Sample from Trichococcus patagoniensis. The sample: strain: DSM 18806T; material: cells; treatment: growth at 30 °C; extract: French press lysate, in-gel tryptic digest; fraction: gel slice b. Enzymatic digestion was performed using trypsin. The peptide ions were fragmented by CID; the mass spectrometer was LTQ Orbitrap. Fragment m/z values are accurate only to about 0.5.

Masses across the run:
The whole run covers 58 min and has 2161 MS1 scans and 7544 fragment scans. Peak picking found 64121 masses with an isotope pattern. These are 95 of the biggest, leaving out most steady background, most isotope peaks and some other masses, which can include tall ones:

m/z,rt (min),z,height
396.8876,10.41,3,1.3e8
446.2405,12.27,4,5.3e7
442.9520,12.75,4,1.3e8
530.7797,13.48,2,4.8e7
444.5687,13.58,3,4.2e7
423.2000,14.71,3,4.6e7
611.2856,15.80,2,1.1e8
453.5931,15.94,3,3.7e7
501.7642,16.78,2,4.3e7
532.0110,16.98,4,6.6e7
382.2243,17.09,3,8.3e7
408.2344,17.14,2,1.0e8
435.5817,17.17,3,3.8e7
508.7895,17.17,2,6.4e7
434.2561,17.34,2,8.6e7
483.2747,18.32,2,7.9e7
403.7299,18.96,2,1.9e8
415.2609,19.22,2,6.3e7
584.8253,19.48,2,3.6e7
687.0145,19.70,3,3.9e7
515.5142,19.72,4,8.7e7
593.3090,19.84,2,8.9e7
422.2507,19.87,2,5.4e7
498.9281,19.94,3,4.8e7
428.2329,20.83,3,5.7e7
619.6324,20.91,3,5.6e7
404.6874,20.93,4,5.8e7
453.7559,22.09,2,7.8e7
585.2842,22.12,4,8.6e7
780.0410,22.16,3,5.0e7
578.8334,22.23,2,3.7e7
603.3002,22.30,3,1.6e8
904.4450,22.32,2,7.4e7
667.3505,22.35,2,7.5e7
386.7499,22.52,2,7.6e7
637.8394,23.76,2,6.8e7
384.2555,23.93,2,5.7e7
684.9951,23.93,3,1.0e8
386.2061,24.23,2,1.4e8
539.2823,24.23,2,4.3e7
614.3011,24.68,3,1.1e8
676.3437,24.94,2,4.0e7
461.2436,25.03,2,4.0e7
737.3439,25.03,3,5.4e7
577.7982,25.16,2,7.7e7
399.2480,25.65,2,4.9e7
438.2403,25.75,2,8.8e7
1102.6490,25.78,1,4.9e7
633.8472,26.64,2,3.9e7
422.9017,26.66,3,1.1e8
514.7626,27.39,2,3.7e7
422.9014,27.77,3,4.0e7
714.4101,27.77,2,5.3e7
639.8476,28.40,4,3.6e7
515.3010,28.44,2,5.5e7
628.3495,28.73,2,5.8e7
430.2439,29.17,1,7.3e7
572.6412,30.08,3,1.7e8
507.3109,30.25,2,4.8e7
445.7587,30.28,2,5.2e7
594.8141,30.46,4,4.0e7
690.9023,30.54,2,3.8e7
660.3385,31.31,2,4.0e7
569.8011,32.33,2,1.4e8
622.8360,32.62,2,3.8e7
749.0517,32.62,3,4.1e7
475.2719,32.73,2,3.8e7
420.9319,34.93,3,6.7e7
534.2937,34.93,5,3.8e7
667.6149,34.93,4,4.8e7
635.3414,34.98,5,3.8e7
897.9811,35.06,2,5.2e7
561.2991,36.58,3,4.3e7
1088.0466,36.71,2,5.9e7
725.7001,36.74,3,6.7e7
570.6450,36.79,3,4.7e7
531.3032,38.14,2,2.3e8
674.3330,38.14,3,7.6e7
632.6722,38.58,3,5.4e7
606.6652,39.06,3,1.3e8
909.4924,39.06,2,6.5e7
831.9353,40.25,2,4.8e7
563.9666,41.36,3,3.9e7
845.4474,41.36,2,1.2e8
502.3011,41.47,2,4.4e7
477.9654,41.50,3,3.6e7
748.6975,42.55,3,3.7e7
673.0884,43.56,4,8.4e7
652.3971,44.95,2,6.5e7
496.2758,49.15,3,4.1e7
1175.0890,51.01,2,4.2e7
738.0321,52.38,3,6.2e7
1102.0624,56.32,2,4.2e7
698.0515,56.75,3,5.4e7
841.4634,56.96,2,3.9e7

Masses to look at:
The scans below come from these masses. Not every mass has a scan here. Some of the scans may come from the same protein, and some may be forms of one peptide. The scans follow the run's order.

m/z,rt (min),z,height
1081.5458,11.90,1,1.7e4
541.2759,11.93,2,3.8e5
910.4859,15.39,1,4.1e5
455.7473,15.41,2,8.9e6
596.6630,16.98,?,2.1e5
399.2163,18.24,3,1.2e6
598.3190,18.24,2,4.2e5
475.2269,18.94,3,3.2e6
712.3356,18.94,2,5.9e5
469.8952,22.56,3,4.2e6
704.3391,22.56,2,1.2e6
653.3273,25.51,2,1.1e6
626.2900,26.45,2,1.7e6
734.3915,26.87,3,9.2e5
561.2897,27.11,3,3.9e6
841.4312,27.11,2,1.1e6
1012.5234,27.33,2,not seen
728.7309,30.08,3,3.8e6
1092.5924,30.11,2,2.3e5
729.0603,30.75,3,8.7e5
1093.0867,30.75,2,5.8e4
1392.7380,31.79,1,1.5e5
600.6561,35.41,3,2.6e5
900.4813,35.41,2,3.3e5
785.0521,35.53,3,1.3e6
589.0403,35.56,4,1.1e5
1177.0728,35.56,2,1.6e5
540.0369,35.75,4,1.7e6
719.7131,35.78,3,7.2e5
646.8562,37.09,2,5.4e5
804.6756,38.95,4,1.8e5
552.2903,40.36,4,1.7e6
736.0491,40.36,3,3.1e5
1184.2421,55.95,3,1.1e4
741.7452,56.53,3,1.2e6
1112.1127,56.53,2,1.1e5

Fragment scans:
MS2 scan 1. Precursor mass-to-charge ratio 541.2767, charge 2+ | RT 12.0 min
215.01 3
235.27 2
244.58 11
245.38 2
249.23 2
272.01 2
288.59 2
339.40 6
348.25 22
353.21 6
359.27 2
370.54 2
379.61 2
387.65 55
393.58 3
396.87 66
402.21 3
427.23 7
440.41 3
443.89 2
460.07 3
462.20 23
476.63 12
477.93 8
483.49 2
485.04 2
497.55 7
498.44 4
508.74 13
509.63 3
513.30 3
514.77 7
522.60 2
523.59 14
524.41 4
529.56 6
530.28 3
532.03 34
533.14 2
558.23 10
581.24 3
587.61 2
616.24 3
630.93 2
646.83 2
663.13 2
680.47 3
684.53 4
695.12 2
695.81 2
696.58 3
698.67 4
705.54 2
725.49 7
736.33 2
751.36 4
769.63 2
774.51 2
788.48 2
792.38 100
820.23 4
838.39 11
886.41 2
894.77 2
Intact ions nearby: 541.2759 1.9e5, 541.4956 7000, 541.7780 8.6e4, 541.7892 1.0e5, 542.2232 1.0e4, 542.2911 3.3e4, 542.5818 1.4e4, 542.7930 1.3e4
Fragment annotation: 402.21 = y4, 558.23 = y6, 348.25 = y7 2+, 792.38 = y8, 396.87 = y8 2+, 462.20 = y9 2+, 581.24 = b6, 680.47 = b7, 751.36 = b8, 838.39 = b9, 359.27 = a4, 532.03 = precursor-H2O 2+
Candidate: SAMPHGVASPK
Match probability: 0.99
From: Xaa-Pro aminopeptidase (C8U37_10998, A0A2T5IKI3)

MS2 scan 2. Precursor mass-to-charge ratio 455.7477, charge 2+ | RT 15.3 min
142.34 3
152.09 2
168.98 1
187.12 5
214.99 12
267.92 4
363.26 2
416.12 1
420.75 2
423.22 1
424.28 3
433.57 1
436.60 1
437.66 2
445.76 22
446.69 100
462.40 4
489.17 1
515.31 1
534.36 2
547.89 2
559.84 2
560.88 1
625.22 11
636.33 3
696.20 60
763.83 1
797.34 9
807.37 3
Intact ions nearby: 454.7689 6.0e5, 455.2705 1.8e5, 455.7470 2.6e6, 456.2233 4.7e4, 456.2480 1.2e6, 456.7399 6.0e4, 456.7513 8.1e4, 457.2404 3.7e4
Fragment annotation: 363.26 = y3, 462.40 = y4, 625.22 = y5, 696.20 = y6, 797.34 = y7, 214.99 = b2, 267.92 = b3-H2O, 187.12 = a2, 446.69 = precursor-H2O 2+
Candidate: LTAYVSEK
Match probability: 0.99
From: Glutamate dehydrogenase (C8U37_101216, A0A2T5IRC4)

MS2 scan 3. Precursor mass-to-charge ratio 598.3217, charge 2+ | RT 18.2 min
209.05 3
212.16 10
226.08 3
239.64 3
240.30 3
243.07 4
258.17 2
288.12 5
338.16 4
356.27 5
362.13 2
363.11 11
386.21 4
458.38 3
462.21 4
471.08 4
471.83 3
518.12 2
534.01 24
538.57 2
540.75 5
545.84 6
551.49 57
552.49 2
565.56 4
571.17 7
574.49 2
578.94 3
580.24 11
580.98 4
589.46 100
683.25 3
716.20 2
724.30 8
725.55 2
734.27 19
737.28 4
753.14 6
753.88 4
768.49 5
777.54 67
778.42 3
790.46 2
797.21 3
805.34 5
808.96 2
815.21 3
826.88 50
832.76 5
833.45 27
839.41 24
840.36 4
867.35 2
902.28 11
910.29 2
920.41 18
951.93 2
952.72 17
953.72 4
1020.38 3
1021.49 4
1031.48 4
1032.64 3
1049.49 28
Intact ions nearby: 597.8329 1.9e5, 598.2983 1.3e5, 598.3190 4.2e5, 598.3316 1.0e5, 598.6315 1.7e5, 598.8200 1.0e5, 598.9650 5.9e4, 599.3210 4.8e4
Fragment annotation: 363.11 = y3, 462.21 = y4, 534.01 = y9 2+, 571.17 = b5, 734.27 = b6, 833.45 = b7, 920.41 = b8, 1049.49 = b9, 902.28 = b8-H2O, 1031.48 = b9-H2O, 1021.49 = a9, 589.46 = precursor-H2O 2+, 1032.64 = b9-H2O isotope
Candidate: ERLTAYVSEK
Match probability: 0.98
From: Glutamate dehydrogenase (C8U37_101216, A0A2T5IRC4)

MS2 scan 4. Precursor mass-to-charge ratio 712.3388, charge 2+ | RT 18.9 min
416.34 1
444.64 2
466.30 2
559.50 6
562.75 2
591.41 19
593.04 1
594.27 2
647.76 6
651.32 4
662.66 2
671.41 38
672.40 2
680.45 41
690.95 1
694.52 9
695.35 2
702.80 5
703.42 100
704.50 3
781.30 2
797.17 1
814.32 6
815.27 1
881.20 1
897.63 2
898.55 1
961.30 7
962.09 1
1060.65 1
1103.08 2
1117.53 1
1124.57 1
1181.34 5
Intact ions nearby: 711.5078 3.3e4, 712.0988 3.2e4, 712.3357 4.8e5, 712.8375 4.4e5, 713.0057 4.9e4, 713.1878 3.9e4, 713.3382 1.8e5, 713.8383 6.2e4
Fragment annotation: 651.32 = y5, 814.32 = y6, 961.30 = y7, 1181.34 = y9, 591.41 = y9 2+, 647.76 = y10 2+, 703.42 = precursor-H2O 2+, 815.27 = y6 isotope
Candidate: EIGYM[Oxidation]YGQYKR
Match probability: 0.99
From: Glutamate dehydrogenase (C8U37_101216, A0A2T5IRC4)

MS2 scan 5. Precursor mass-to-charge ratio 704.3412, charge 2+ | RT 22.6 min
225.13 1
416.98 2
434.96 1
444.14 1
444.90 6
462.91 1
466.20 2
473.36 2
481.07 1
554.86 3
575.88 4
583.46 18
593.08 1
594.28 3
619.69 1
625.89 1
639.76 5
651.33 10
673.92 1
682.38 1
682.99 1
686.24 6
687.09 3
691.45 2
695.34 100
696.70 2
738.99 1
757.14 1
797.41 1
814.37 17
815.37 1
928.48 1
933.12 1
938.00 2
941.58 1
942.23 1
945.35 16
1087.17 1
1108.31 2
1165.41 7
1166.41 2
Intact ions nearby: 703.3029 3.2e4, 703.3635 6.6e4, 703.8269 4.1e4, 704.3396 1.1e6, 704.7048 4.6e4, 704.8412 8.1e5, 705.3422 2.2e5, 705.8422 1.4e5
Compared with scan 4, the neutral mass is about 16.00 Da lighter. Shared peaks include scan 4's y5. Moved by the same mass, divided by the ion's charge: that scan's y7 to 945.35, y9 to 1165.41, y9 2+ to 583.46, y10 2+ to 639.76.
Fragment annotation: 651.33 = y5, 945.35 = y7, 473.36 = y7 2+, 554.86 = y8 2+, 1165.41 = y9, 583.46 = y9 2+, 639.76 = y10 2+, 814.37 = y6 or b7, 695.34 = precursor-H2O 2+, 1166.41 = y9 isotope
Candidate: EIGYMYGQYKR
Match probability: 0.99
From: Glutamate dehydrogenase (C8U37_101216, A0A2T5IRC4)

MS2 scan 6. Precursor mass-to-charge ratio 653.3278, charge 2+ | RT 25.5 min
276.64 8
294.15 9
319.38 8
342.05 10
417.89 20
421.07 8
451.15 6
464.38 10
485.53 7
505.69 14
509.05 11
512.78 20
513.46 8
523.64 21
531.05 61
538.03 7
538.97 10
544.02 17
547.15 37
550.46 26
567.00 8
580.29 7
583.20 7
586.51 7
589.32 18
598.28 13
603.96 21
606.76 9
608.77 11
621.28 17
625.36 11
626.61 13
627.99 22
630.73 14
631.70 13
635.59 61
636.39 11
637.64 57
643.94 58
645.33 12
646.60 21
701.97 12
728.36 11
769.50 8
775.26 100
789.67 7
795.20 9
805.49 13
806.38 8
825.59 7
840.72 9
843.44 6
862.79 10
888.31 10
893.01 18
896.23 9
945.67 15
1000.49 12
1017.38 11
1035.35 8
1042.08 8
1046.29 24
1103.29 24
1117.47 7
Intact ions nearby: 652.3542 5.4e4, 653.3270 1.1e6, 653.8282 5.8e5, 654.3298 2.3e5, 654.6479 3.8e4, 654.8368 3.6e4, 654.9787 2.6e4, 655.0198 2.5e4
Fragment annotation: 547.15 = y5, 775.26 = y7, 888.31 = y8, 1046.29 = y10, 523.64 = y10 2+, 589.32 = y11 2+, 417.89 = b5, 531.05 = b6, 580.29 = y11-H2O 2+, 643.94 = precursor-H2O 2+
Candidate: AGMTGIEVDSVAR
Match probability: 0.99
From: Xaa-Pro aminopeptidase (C8U37_10998, A0A2T5IKI3)

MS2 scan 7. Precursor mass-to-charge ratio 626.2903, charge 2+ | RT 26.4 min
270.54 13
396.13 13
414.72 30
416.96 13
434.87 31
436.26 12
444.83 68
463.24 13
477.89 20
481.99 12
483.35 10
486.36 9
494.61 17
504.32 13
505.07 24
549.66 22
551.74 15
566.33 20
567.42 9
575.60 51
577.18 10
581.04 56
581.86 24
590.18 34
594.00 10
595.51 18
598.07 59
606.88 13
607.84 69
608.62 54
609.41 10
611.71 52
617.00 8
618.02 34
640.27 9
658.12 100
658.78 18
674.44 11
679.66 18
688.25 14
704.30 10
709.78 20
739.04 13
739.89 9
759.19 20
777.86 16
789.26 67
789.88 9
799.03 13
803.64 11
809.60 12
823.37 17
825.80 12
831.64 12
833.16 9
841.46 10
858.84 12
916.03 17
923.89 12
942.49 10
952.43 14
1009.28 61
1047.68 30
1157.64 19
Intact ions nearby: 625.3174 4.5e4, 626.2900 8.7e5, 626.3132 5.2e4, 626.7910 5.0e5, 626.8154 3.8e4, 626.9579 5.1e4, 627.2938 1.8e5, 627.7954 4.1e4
Fragment annotation: 658.12 = y5, 789.26 = y6, 952.43 = y7, 1009.28 = y8, 463.24 = b4, 594.00 = b5, 942.49 = b8, 618.02 = precursor-NH3 2+
Candidate: EIGYMYGQYK
Match probability: 0.99
From: Glutamate dehydrogenase (C8U37_101216, A0A2T5IRC4)

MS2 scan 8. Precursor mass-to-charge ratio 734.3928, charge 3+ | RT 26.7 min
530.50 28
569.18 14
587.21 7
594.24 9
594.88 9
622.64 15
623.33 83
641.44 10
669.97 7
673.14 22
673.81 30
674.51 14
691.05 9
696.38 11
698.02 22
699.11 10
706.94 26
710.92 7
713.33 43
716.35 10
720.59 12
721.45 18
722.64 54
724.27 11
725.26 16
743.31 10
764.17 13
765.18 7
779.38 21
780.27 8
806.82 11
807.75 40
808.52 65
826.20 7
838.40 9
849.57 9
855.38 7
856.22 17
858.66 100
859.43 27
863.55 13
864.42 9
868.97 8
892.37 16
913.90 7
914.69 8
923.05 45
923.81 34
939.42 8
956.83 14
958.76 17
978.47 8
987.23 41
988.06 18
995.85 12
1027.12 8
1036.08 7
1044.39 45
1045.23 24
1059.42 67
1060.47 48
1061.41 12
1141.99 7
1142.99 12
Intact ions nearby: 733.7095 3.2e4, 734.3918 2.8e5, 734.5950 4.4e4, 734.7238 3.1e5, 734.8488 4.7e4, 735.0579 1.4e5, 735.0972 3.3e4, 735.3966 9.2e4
Fragment annotation: 863.55 = y8, 1059.42 = y10, 530.50 = y10 2+, 594.24 = y11 2+, 623.33 = y12 2+, 779.38 = y15 2+, 807.75 = y16 2+, 858.66 = y17 2+, 923.05 = y18 2+, 958.76 = y19 2+, 987.23 = y20 2+, 1044.39 = y21 2+, 587.21 = b6, 743.31 = b8, 669.97 = b14 2+, 569.18 = b6-H2O, 725.26 = b8-H2O, 838.40 = b9-H2O, 939.42 = b10-H2O, 864.42 = y8 isotope, 1060.47 = y10 isotope
Candidate: LN[Deamidated]GAETGVLTGKPVVM[Oxidation]NGSLAR
Match probability: 0.95
From: Glutamate dehydrogenase (C8U37_101216, A0A2T5IRC4)

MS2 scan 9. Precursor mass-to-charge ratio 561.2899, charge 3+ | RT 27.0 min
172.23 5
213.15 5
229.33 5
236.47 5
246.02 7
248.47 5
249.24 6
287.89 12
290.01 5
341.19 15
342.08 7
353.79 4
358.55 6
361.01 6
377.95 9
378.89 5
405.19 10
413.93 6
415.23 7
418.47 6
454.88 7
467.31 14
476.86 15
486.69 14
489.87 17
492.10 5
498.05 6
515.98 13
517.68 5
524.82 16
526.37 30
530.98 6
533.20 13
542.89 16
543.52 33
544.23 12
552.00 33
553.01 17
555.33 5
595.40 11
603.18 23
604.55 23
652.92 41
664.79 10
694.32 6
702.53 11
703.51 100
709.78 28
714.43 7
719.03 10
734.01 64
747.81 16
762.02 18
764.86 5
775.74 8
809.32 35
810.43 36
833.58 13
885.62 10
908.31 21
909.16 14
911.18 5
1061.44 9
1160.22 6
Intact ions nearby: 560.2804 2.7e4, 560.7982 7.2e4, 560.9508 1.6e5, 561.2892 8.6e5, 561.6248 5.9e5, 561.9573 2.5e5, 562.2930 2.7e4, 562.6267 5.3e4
Fragment annotation: 246.02 = y2, 603.18 = y5, 530.98 = y9 2+, 595.40 = y10 2+, 652.92 = y11 2+, 703.51 = y12 2+, 719.03 = b12 2+, 694.32 = y12-H2O 2+, 1061.44 = b9-H2O, 709.78 = b12-H2O 2+, 249.24 = a2
Candidate: LYTDEDKTIEIDVK
Match probability: 0.99
From: DNA-directed RNA polymerase subunit alpha (rpoA, A0A2T5IP77)

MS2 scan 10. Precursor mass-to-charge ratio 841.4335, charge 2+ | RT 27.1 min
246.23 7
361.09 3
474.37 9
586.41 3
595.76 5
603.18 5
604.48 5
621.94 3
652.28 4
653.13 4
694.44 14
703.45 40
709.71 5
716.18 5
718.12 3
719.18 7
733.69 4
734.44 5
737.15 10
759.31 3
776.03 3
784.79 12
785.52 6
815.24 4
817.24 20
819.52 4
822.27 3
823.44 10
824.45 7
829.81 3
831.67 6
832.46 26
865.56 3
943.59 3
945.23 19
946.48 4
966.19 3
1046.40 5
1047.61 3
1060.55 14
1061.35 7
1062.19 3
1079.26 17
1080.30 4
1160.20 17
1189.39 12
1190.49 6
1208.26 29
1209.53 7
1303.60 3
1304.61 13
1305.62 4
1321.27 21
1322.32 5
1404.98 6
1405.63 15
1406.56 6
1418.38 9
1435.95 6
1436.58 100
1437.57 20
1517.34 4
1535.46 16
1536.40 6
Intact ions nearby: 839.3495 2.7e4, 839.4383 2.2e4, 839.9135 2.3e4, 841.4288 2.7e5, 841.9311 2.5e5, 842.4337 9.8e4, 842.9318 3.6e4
Fragment annotation: 361.09 = y3, 603.18 = y5, 716.18 = y6, 817.24 = y7, 945.23 = y8, 1060.55 = y9, 1189.39 = y10, 1304.61 = y11, 1405.63 = y12, 703.45 = y12 2+, 784.79 = y13 2+, 621.94 = b5, 737.15 = b6, 966.19 = b8, 1079.26 = b9, 1208.26 = b10, 1321.27 = b11, 1436.58 = b12, 1535.46 = b13, 694.44 = y12-H2O 2+, 719.18 = b6-H2O, 1303.60 = b11-H2O, 1418.38 = b12-H2O, 832.46 = precursor-H2O 2+, 1080.30 = b9 isotope, 1305.62 = y11 isotope, 1322.32 = b11 isotope, 1406.56 = y12 isotope, 1437.57 = b12 isotope, 1536.40 = b13 isotope
Candidate: LYTDEDKTIEIDVK
Match probability: 0.99
From: DNA-directed RNA polymerase subunit alpha (rpoA, A0A2T5IP77)

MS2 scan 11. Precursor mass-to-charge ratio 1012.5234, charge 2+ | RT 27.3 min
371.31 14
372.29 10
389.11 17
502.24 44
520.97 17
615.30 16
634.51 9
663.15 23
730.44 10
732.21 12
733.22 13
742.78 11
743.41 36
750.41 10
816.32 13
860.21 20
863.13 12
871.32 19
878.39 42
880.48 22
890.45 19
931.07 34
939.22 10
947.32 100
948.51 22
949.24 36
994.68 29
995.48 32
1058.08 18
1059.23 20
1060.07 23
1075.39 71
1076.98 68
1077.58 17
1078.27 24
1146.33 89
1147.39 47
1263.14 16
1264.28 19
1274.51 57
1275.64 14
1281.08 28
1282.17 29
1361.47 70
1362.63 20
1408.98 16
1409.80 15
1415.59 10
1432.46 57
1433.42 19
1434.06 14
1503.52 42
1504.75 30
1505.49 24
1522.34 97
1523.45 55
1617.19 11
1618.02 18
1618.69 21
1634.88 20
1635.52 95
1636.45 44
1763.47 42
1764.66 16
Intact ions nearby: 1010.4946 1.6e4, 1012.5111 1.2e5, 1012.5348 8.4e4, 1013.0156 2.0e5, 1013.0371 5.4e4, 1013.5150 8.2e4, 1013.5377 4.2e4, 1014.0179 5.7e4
Fragment annotation: 389.11 = y3, 502.24 = y4, 615.30 = y5, 743.41 = y6, 890.45 = y7, 947.32 = y8, 1075.39 = y9, 1146.33 = y10, 1274.51 = y11, 1361.47 = y12, 1432.46 = y13, 1503.52 = y14, 816.32 = y15 2+, 880.48 = y16 2+, 931.07 = y17 2+, 520.97 = b4, 663.15 = b6, 878.39 = b8, 949.24 = b9, 1522.34 = b14, 1635.52 = b15, 1763.47 = b16, 1415.59 = y13-NH3, 732.21 = b7-H2O, 733.22 = b7-NH3, 860.21 = b8-H2O, 1059.23 = b10-H2O, 1264.28 = b12-NH3, 1505.49 = b14-NH3, 1618.69 = b15-NH3, 948.51 = y8 isotope, 1147.39 = y10 isotope, 1275.64 = y11 isotope, 1362.63 = y12 isotope, 1433.42 = y13 isotope, 1523.45 = b14 isotope, 1636.45 = b15 isotope, 1764.66 = b16 isotope
Candidate: YTQQAASQAQGFQIIQNK
Match probability: 0.99
From: Xaa-Pro aminopeptidase (C8U37_10998, A0A2T5IKI3)

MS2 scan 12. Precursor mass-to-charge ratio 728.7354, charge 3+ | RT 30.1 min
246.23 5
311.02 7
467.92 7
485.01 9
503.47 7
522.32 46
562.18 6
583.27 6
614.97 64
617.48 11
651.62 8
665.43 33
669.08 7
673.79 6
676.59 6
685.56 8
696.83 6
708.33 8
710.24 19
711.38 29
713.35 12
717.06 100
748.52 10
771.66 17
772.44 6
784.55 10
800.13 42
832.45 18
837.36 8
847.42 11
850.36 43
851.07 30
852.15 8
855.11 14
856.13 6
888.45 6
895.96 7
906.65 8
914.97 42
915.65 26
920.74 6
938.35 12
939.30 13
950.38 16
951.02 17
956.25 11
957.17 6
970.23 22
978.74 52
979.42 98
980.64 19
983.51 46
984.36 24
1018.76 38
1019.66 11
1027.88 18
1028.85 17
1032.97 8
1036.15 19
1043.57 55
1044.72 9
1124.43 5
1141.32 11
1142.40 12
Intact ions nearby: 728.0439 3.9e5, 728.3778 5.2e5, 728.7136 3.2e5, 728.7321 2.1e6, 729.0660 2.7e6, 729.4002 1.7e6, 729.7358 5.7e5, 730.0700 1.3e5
Relative to scan 8, the neutral mass is about 16.97 Da lighter. Shifted by that mass, divided by the ion's charge: that scan's y10 2+ to 522.32, y12 2+ to 614.97, y17 2+ to 850.36, y18 2+ to 914.97, y19 2+ to 950.38.
Fragment annotation: 246.23 = y2, 503.47 = y5, 617.48 = y6, 748.52 = y7, 847.42 = y8, 1043.57 = y10, 522.32 = y10 2+, 614.97 = y12 2+, 665.43 = y13 2+, 771.66 = y15 2+, 800.13 = y16 2+, 850.36 = y17 2+, 914.97 = y18 2+, 950.38 = y19 2+, 979.42 = y20 2+, 1036.15 = y21 2+, 784.55 = b16 2+, 837.36 = b9-H2O, 938.35 = b10-H2O, 832.45 = b17-H2O 2+, 970.23 = b20 2+ or y20-H2O 2+, 1044.72 = y10 isotope
Candidate: LNGAETGVLTGKPVVMNGSLAR
Match probability: 0.99
From: Glutamate dehydrogenase (C8U37_101216, A0A2T5IRC4)

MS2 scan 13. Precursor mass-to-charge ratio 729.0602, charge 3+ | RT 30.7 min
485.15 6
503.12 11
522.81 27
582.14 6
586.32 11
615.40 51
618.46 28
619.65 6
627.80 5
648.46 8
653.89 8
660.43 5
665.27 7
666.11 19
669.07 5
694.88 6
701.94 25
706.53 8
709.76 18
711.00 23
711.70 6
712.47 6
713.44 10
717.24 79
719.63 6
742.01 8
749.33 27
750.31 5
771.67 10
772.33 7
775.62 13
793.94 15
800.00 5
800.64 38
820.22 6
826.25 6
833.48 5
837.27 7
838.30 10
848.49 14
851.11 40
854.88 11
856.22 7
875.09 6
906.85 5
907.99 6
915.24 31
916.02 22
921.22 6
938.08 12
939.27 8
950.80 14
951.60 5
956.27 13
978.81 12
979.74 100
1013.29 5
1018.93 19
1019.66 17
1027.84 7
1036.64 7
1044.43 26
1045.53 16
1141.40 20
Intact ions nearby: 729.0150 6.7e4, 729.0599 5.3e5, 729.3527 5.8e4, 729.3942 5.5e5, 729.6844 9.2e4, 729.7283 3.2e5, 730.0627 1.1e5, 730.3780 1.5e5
Against scan 12, this peptide measures about 0.97 Da heavier. The peaks in common include scan 12's y5, y10 2+, y12 2+, y18 2+, y19 2+, y20 2+ and y21 2+.
Fragment annotation: 503.12 = y5, 618.46 = y6, 749.33 = y7, 848.49 = y8, 1044.43 = y10, 522.81 = y10 2+, 615.40 = y12 2+, 666.11 = y13 2+, 800.64 = y16 2+, 851.11 = y17 2+, 915.24 = y18 2+, 950.80 = y19 2+, 979.74 = y20 2+, 1036.64 = y21 2+, 586.32 = b6, 956.27 = b10, 1141.40 = b12, 838.30 = b9-NH3, 619.65 = y6 isotope, 750.31 = y7 isotope, 1045.53 = y10 isotope
Candidate: LNGAETGVLTGKPVVMN[Deamidated]GSLAR
Match probability: 0.95
From: Glutamate dehydrogenase (C8U37_101216, A0A2T5IRC4)

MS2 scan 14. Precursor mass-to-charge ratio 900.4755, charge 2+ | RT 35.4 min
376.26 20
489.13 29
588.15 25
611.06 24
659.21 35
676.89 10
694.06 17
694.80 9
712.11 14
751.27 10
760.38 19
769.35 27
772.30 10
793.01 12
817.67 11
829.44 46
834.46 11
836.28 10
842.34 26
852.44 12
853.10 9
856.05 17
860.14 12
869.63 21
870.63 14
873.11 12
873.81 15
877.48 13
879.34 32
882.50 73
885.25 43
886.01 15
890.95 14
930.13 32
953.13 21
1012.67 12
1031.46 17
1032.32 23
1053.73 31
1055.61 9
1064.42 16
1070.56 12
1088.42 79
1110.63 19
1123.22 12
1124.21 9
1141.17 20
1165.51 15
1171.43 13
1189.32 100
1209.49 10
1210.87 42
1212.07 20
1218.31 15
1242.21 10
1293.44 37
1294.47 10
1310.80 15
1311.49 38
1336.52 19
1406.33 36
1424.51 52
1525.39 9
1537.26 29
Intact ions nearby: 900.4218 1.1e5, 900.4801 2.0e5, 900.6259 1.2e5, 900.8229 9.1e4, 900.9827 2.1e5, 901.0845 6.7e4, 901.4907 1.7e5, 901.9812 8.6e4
Fragment annotation: 489.13 = y4, 588.15 = y5, 659.21 = y6, 772.30 = y7, 829.44 = y8, 1031.46 = y10, 1088.42 = y11, 1189.32 = y12, 1336.52 = y13, 611.06 = b5, 712.11 = b6, 1311.49 = b13, 1424.51 = b14, 1171.43 = y12-H2O, 694.06 = b6-H2O, 853.10 = b8-NH3, 1293.44 = b13-H2O, 769.35 = y15 2+ or b7
Candidate: YVSNFTGTTGLAVITQK
Match probability: 0.90
From: Xaa-Pro aminopeptidase (C8U37_10998, A0A2T5IKI3)

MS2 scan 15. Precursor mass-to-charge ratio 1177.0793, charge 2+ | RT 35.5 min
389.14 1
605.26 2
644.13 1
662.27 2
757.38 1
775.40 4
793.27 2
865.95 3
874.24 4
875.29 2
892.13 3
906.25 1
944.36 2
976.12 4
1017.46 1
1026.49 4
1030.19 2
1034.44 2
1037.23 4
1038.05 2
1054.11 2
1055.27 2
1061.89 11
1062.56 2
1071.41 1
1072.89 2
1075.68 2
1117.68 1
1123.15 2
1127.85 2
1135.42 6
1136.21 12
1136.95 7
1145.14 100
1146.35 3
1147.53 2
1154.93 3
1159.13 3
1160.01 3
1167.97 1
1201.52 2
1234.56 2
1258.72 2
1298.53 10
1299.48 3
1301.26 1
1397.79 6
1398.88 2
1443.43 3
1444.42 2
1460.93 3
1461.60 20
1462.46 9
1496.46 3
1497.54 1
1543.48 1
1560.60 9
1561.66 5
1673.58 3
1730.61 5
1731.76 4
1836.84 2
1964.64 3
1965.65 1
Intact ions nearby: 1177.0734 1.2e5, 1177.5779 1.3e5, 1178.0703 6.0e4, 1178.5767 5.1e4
Fragment annotation: 389.14 = y4, 1034.44 = y9, 1135.42 = y10, 1298.53 = y11, 1461.60 = y12, 1560.60 = y13, 1673.58 = y14, 1730.61 = y15, 865.95 = y15 2+, 976.12 = y17 2+, 1026.49 = y18 2+, 1061.89 = y19 2+, 793.27 = b8, 1055.27 = b10, 1836.84 = b16, 1443.43 = y12-H2O, 874.24 = b9-H2O, 1037.23 = b10-H2O, 875.29 = b9-H2O isotope, 1038.05 = b10-H2O isotope, 1299.48 = y11 isotope, 1444.42 = y12-H2O isotope, 1462.46 = y12 isotope, 1561.66 = y13 isotope, 1731.76 = y15 isotope
Candidate: TEATGYGLVYYTQEM[Oxidation]LKANGK
Match probability: 0.99
From: Glutamate dehydrogenase (C8U37_101216, A0A2T5IRC4)

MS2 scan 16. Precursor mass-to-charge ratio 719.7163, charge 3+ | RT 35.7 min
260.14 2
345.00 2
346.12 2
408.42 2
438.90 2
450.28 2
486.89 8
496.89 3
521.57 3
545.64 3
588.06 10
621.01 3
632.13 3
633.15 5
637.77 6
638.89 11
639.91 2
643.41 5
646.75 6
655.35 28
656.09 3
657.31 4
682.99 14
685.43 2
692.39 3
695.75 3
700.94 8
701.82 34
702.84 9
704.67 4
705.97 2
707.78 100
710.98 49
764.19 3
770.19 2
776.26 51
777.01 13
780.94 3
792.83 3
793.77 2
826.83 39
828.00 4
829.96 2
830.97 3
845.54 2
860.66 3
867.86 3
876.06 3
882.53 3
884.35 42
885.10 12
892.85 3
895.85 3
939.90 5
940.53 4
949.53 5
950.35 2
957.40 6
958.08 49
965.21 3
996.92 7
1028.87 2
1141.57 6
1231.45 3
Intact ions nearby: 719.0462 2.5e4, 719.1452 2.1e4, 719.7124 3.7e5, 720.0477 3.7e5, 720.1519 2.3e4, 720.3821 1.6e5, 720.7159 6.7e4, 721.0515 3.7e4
Fragment annotation: 260.14 = y2, 657.31 = y5, 1141.57 = y9, 655.35 = y11 2+, 776.26 = y13 2+, 826.83 = y14 2+, 884.35 = y15 2+, 958.08 = y16 2+, 710.98 = y12-H2O 2+
Candidate: ELFDTIEPALEKNPHYIK
Match probability: 0.99
From: Glutamate dehydrogenase (C8U37_101216, A0A2T5IRC4)

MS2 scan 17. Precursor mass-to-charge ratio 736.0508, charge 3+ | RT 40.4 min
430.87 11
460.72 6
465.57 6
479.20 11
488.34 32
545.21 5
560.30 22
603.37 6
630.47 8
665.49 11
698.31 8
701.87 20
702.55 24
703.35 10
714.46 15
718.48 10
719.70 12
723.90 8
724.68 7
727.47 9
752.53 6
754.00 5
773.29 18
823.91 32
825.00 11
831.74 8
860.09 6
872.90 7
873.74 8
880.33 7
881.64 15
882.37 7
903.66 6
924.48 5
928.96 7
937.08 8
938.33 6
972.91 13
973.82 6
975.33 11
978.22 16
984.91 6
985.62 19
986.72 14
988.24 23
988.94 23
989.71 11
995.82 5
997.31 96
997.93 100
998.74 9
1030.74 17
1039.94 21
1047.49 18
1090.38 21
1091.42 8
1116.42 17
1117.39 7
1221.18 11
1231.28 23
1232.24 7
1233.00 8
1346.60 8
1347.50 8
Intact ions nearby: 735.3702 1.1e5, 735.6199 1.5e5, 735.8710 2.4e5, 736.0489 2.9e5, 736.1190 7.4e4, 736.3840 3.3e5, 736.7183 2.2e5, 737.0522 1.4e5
Fragment annotation: 560.30 = y5, 430.87 = y8 2+, 975.33 = y9, 488.34 = y9 2+, 1090.38 = y10, 880.33 = y15 2+, 997.93 = y17 2+, 1047.49 = y18 2+, 603.37 = b5, 985.62 = b8, 1116.42 = b9, 1346.60 = b11, 823.91 = b14 2+, 1030.74 = b18 2+, 479.20 = y9-H2O 2+, 986.72 = b8 isotope, 1091.42 = y10 isotope, 1117.39 = b9 isotope, 1347.50 = b11 isotope
Candidate: IVSFRVPWMDDKGDVQVSK
Match probability: 0.99
From: Glutamate dehydrogenase (C8U37_101216, A0A2T5IRC4)

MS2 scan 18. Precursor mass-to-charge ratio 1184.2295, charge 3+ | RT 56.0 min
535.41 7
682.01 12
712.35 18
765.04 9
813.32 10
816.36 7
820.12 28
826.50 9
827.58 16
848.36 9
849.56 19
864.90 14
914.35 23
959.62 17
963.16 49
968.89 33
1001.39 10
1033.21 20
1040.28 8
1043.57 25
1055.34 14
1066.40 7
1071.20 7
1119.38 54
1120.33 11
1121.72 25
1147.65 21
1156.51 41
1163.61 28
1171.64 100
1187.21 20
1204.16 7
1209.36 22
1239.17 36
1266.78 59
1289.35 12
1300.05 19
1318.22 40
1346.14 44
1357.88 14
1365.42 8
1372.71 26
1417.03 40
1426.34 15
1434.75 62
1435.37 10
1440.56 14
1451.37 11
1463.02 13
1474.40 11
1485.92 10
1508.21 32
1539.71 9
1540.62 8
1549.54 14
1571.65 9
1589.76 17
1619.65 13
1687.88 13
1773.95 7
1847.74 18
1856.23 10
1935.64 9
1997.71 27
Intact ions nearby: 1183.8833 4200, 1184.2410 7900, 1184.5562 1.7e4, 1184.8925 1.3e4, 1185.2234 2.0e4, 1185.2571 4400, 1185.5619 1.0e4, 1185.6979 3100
Fragment annotation: 535.41 = y5, 682.01 = y6, 1209.36 = y11, 1372.71 = y12, 1156.51 = y21 2+, 1451.37 = y27 2+, 1239.17 = b12, 712.35 = b14 2+, 968.89 = b19 2+, 1033.21 = b20 2+, 1171.64 = b22 2+, 1434.75 = b27 2+, 1508.21 = b28 2+, 1055.34 = y19-H2O 2+, 1571.65 = y29-H2O 2+
Candidate: AGVYC[Carbamidomethyl]VSEGANMPSTLEAVEIYADNNIFYGPAK
Match probability: 0.60
Other candidates: other 0.40
From: Glutamate dehydrogenase (C8U37_101216, A0A2T5IRC4), if the peptide is right

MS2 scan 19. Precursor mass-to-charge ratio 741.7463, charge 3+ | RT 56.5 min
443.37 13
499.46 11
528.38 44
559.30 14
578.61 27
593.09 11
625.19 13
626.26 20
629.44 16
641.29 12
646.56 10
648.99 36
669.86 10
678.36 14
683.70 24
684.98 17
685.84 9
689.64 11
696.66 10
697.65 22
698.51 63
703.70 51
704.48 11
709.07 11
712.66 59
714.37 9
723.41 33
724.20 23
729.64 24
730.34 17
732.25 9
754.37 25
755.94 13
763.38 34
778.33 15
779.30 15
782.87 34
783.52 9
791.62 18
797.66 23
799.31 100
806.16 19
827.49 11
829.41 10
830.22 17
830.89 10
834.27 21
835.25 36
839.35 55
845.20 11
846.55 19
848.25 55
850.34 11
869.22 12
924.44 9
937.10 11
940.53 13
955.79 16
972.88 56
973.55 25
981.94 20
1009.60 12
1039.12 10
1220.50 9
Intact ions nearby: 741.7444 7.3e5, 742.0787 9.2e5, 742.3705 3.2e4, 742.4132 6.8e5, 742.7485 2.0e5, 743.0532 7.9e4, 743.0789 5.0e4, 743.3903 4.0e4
Fragment annotation: 528.38 = y6, 641.29 = y7, 698.51 = y8, 799.31 = y9, 835.25 = b7, 712.66 = b12 2+, 763.38 = b13 2+, 848.25 = b15 2+, 782.87 = b14-H2O 2+, 981.94 = y19 2+ or b18 2+
Candidate: FLGFEQIFKNSLTGLPIGGGK
Match probability: 0.90
From: Glutamate dehydrogenase (C8U37_101216, A0A2T5IRC4)

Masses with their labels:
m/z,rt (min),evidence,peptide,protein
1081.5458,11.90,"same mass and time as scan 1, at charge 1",SAMPHGVASPK,Xaa-Pro aminopeptidase (A0A2T5IKI3)
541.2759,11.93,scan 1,SAMPHGVASPK,Xaa-Pro aminopeptidase (A0A2T5IKI3)
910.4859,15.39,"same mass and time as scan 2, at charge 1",LTAYVSEK,Glutamate dehydrogenase (A0A2T5IRC4)
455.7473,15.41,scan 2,LTAYVSEK,Glutamate dehydrogenase (A0A2T5IRC4)
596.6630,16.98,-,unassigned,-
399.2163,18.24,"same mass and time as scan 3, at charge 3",ERLTAYVSEK,Glutamate dehydrogenase (A0A2T5IRC4)
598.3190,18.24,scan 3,ERLTAYVSEK,Glutamate dehydrogenase (A0A2T5IRC4)
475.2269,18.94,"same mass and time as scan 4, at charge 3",EIGYM[Oxidation]YGQYKR,Glutamate dehydrogenase (A0A2T5IRC4)
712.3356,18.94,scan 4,EIGYM[Oxidation]YGQYKR,Glutamate dehydrogenase (A0A2T5IRC4)
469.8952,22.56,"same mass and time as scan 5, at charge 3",EIGYMYGQYKR,Glutamate dehydrogenase (A0A2T5IRC4)
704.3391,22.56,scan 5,EIGYMYGQYKR,Glutamate dehydrogenase (A0A2T5IRC4)
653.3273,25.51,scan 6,AGMTGIEVDSVAR,Xaa-Pro aminopeptidase (A0A2T5IKI3)
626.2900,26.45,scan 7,EIGYMYGQYK,Glutamate dehydrogenase (A0A2T5IRC4)
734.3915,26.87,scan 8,LN[Deamidated]GAETGVLTGKPVVM[Oxidation]NGSLAR,Glutamate dehydrogenase (A0A2T5IRC4)
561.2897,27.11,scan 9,LYTDEDKTIEIDVK,rpoA
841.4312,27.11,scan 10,LYTDEDKTIEIDVK,rpoA
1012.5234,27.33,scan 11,YTQQAASQAQGFQIIQNK,Xaa-Pro aminopeptidase (A0A2T5IKI3)
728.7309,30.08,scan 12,LNGAETGVLTGKPVVMNGSLAR,Glutamate dehydrogenase (A0A2T5IRC4)
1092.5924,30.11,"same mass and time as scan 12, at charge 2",LNGAETGVLTGKPVVMNGSLAR,Glutamate dehydrogenase (A0A2T5IRC4)
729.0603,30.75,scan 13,LNGAETGVLTGKPVVMN[Deamidated]GSLAR,Glutamate dehydrogenase (A0A2T5IRC4)
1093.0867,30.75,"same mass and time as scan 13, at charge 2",LNGAETGVLTGKPVVMN[Deamidated]GSLAR,Glutamate dehydrogenase (A0A2T5IRC4)
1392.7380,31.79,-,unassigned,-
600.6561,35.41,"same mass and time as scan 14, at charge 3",YVSNFTGTTGLAVITQK,Xaa-Pro aminopeptidase (A0A2T5IKI3)
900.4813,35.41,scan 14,YVSNFTGTTGLAVITQK,Xaa-Pro aminopeptidase (A0A2T5IKI3)
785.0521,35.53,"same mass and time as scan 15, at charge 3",TEATGYGLVYYTQEM[Oxidation]LKANGK,Glutamate dehydrogenase (A0A2T5IRC4)
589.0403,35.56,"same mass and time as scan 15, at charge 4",TEATGYGLVYYTQEM[Oxidation]LKANGK,Glutamate dehydrogenase (A0A2T5IRC4)
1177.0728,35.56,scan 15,TEATGYGLVYYTQEM[Oxidation]LKANGK,Glutamate dehydrogenase (A0A2T5IRC4)
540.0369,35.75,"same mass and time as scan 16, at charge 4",ELFDTIEPALEKNPHYIK,Glutamate dehydrogenase (A0A2T5IRC4)
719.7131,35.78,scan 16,ELFDTIEPALEKNPHYIK,Glutamate dehydrogenase (A0A2T5IRC4)
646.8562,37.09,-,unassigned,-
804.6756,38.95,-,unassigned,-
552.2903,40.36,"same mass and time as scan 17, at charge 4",IVSFRVPWMDDKGDVQVSK,Glutamate dehydrogenase (A0A2T5IRC4)
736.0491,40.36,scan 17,IVSFRVPWMDDKGDVQVSK,Glutamate dehydrogenase (A0A2T5IRC4)
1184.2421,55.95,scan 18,AGVYC[Carbamidomethyl]VSEGANMPSTLEAVEIYADNNIFYGPAK (uncertain),"Glutamate dehydrogenase (A0A2T5IRC4), if the peptide is right"
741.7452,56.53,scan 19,FLGFEQIFKNSLTGLPIGGGK,Glutamate dehydrogenase (A0A2T5IRC4)
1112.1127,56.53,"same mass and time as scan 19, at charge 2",FLGFEQIFKNSLTGLPIGGGK,Glutamate dehydrogenase (A0A2T5IRC4)

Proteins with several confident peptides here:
- Scans 1, 6, 11 and 14: 4 peptides of Xaa-Pro aminopeptidase (C8U37_10998, A0A2T5IKI3). These scans cover residues 29-45, 55-72, 191-201 and 257-269 of its 353 residues.
- Scans 2, 3, 4, 5, 7, 8, 12, 13, 15, 16, 17 and 19: 9 peptides of Glutamate dehydrogenase (C8U37_101216, A0A2T5IRC4). These scans cover residues 31-48, 61-79, 109-129, 176-229 and 289-298 of its 448 residues. Scan 18 may belong here too.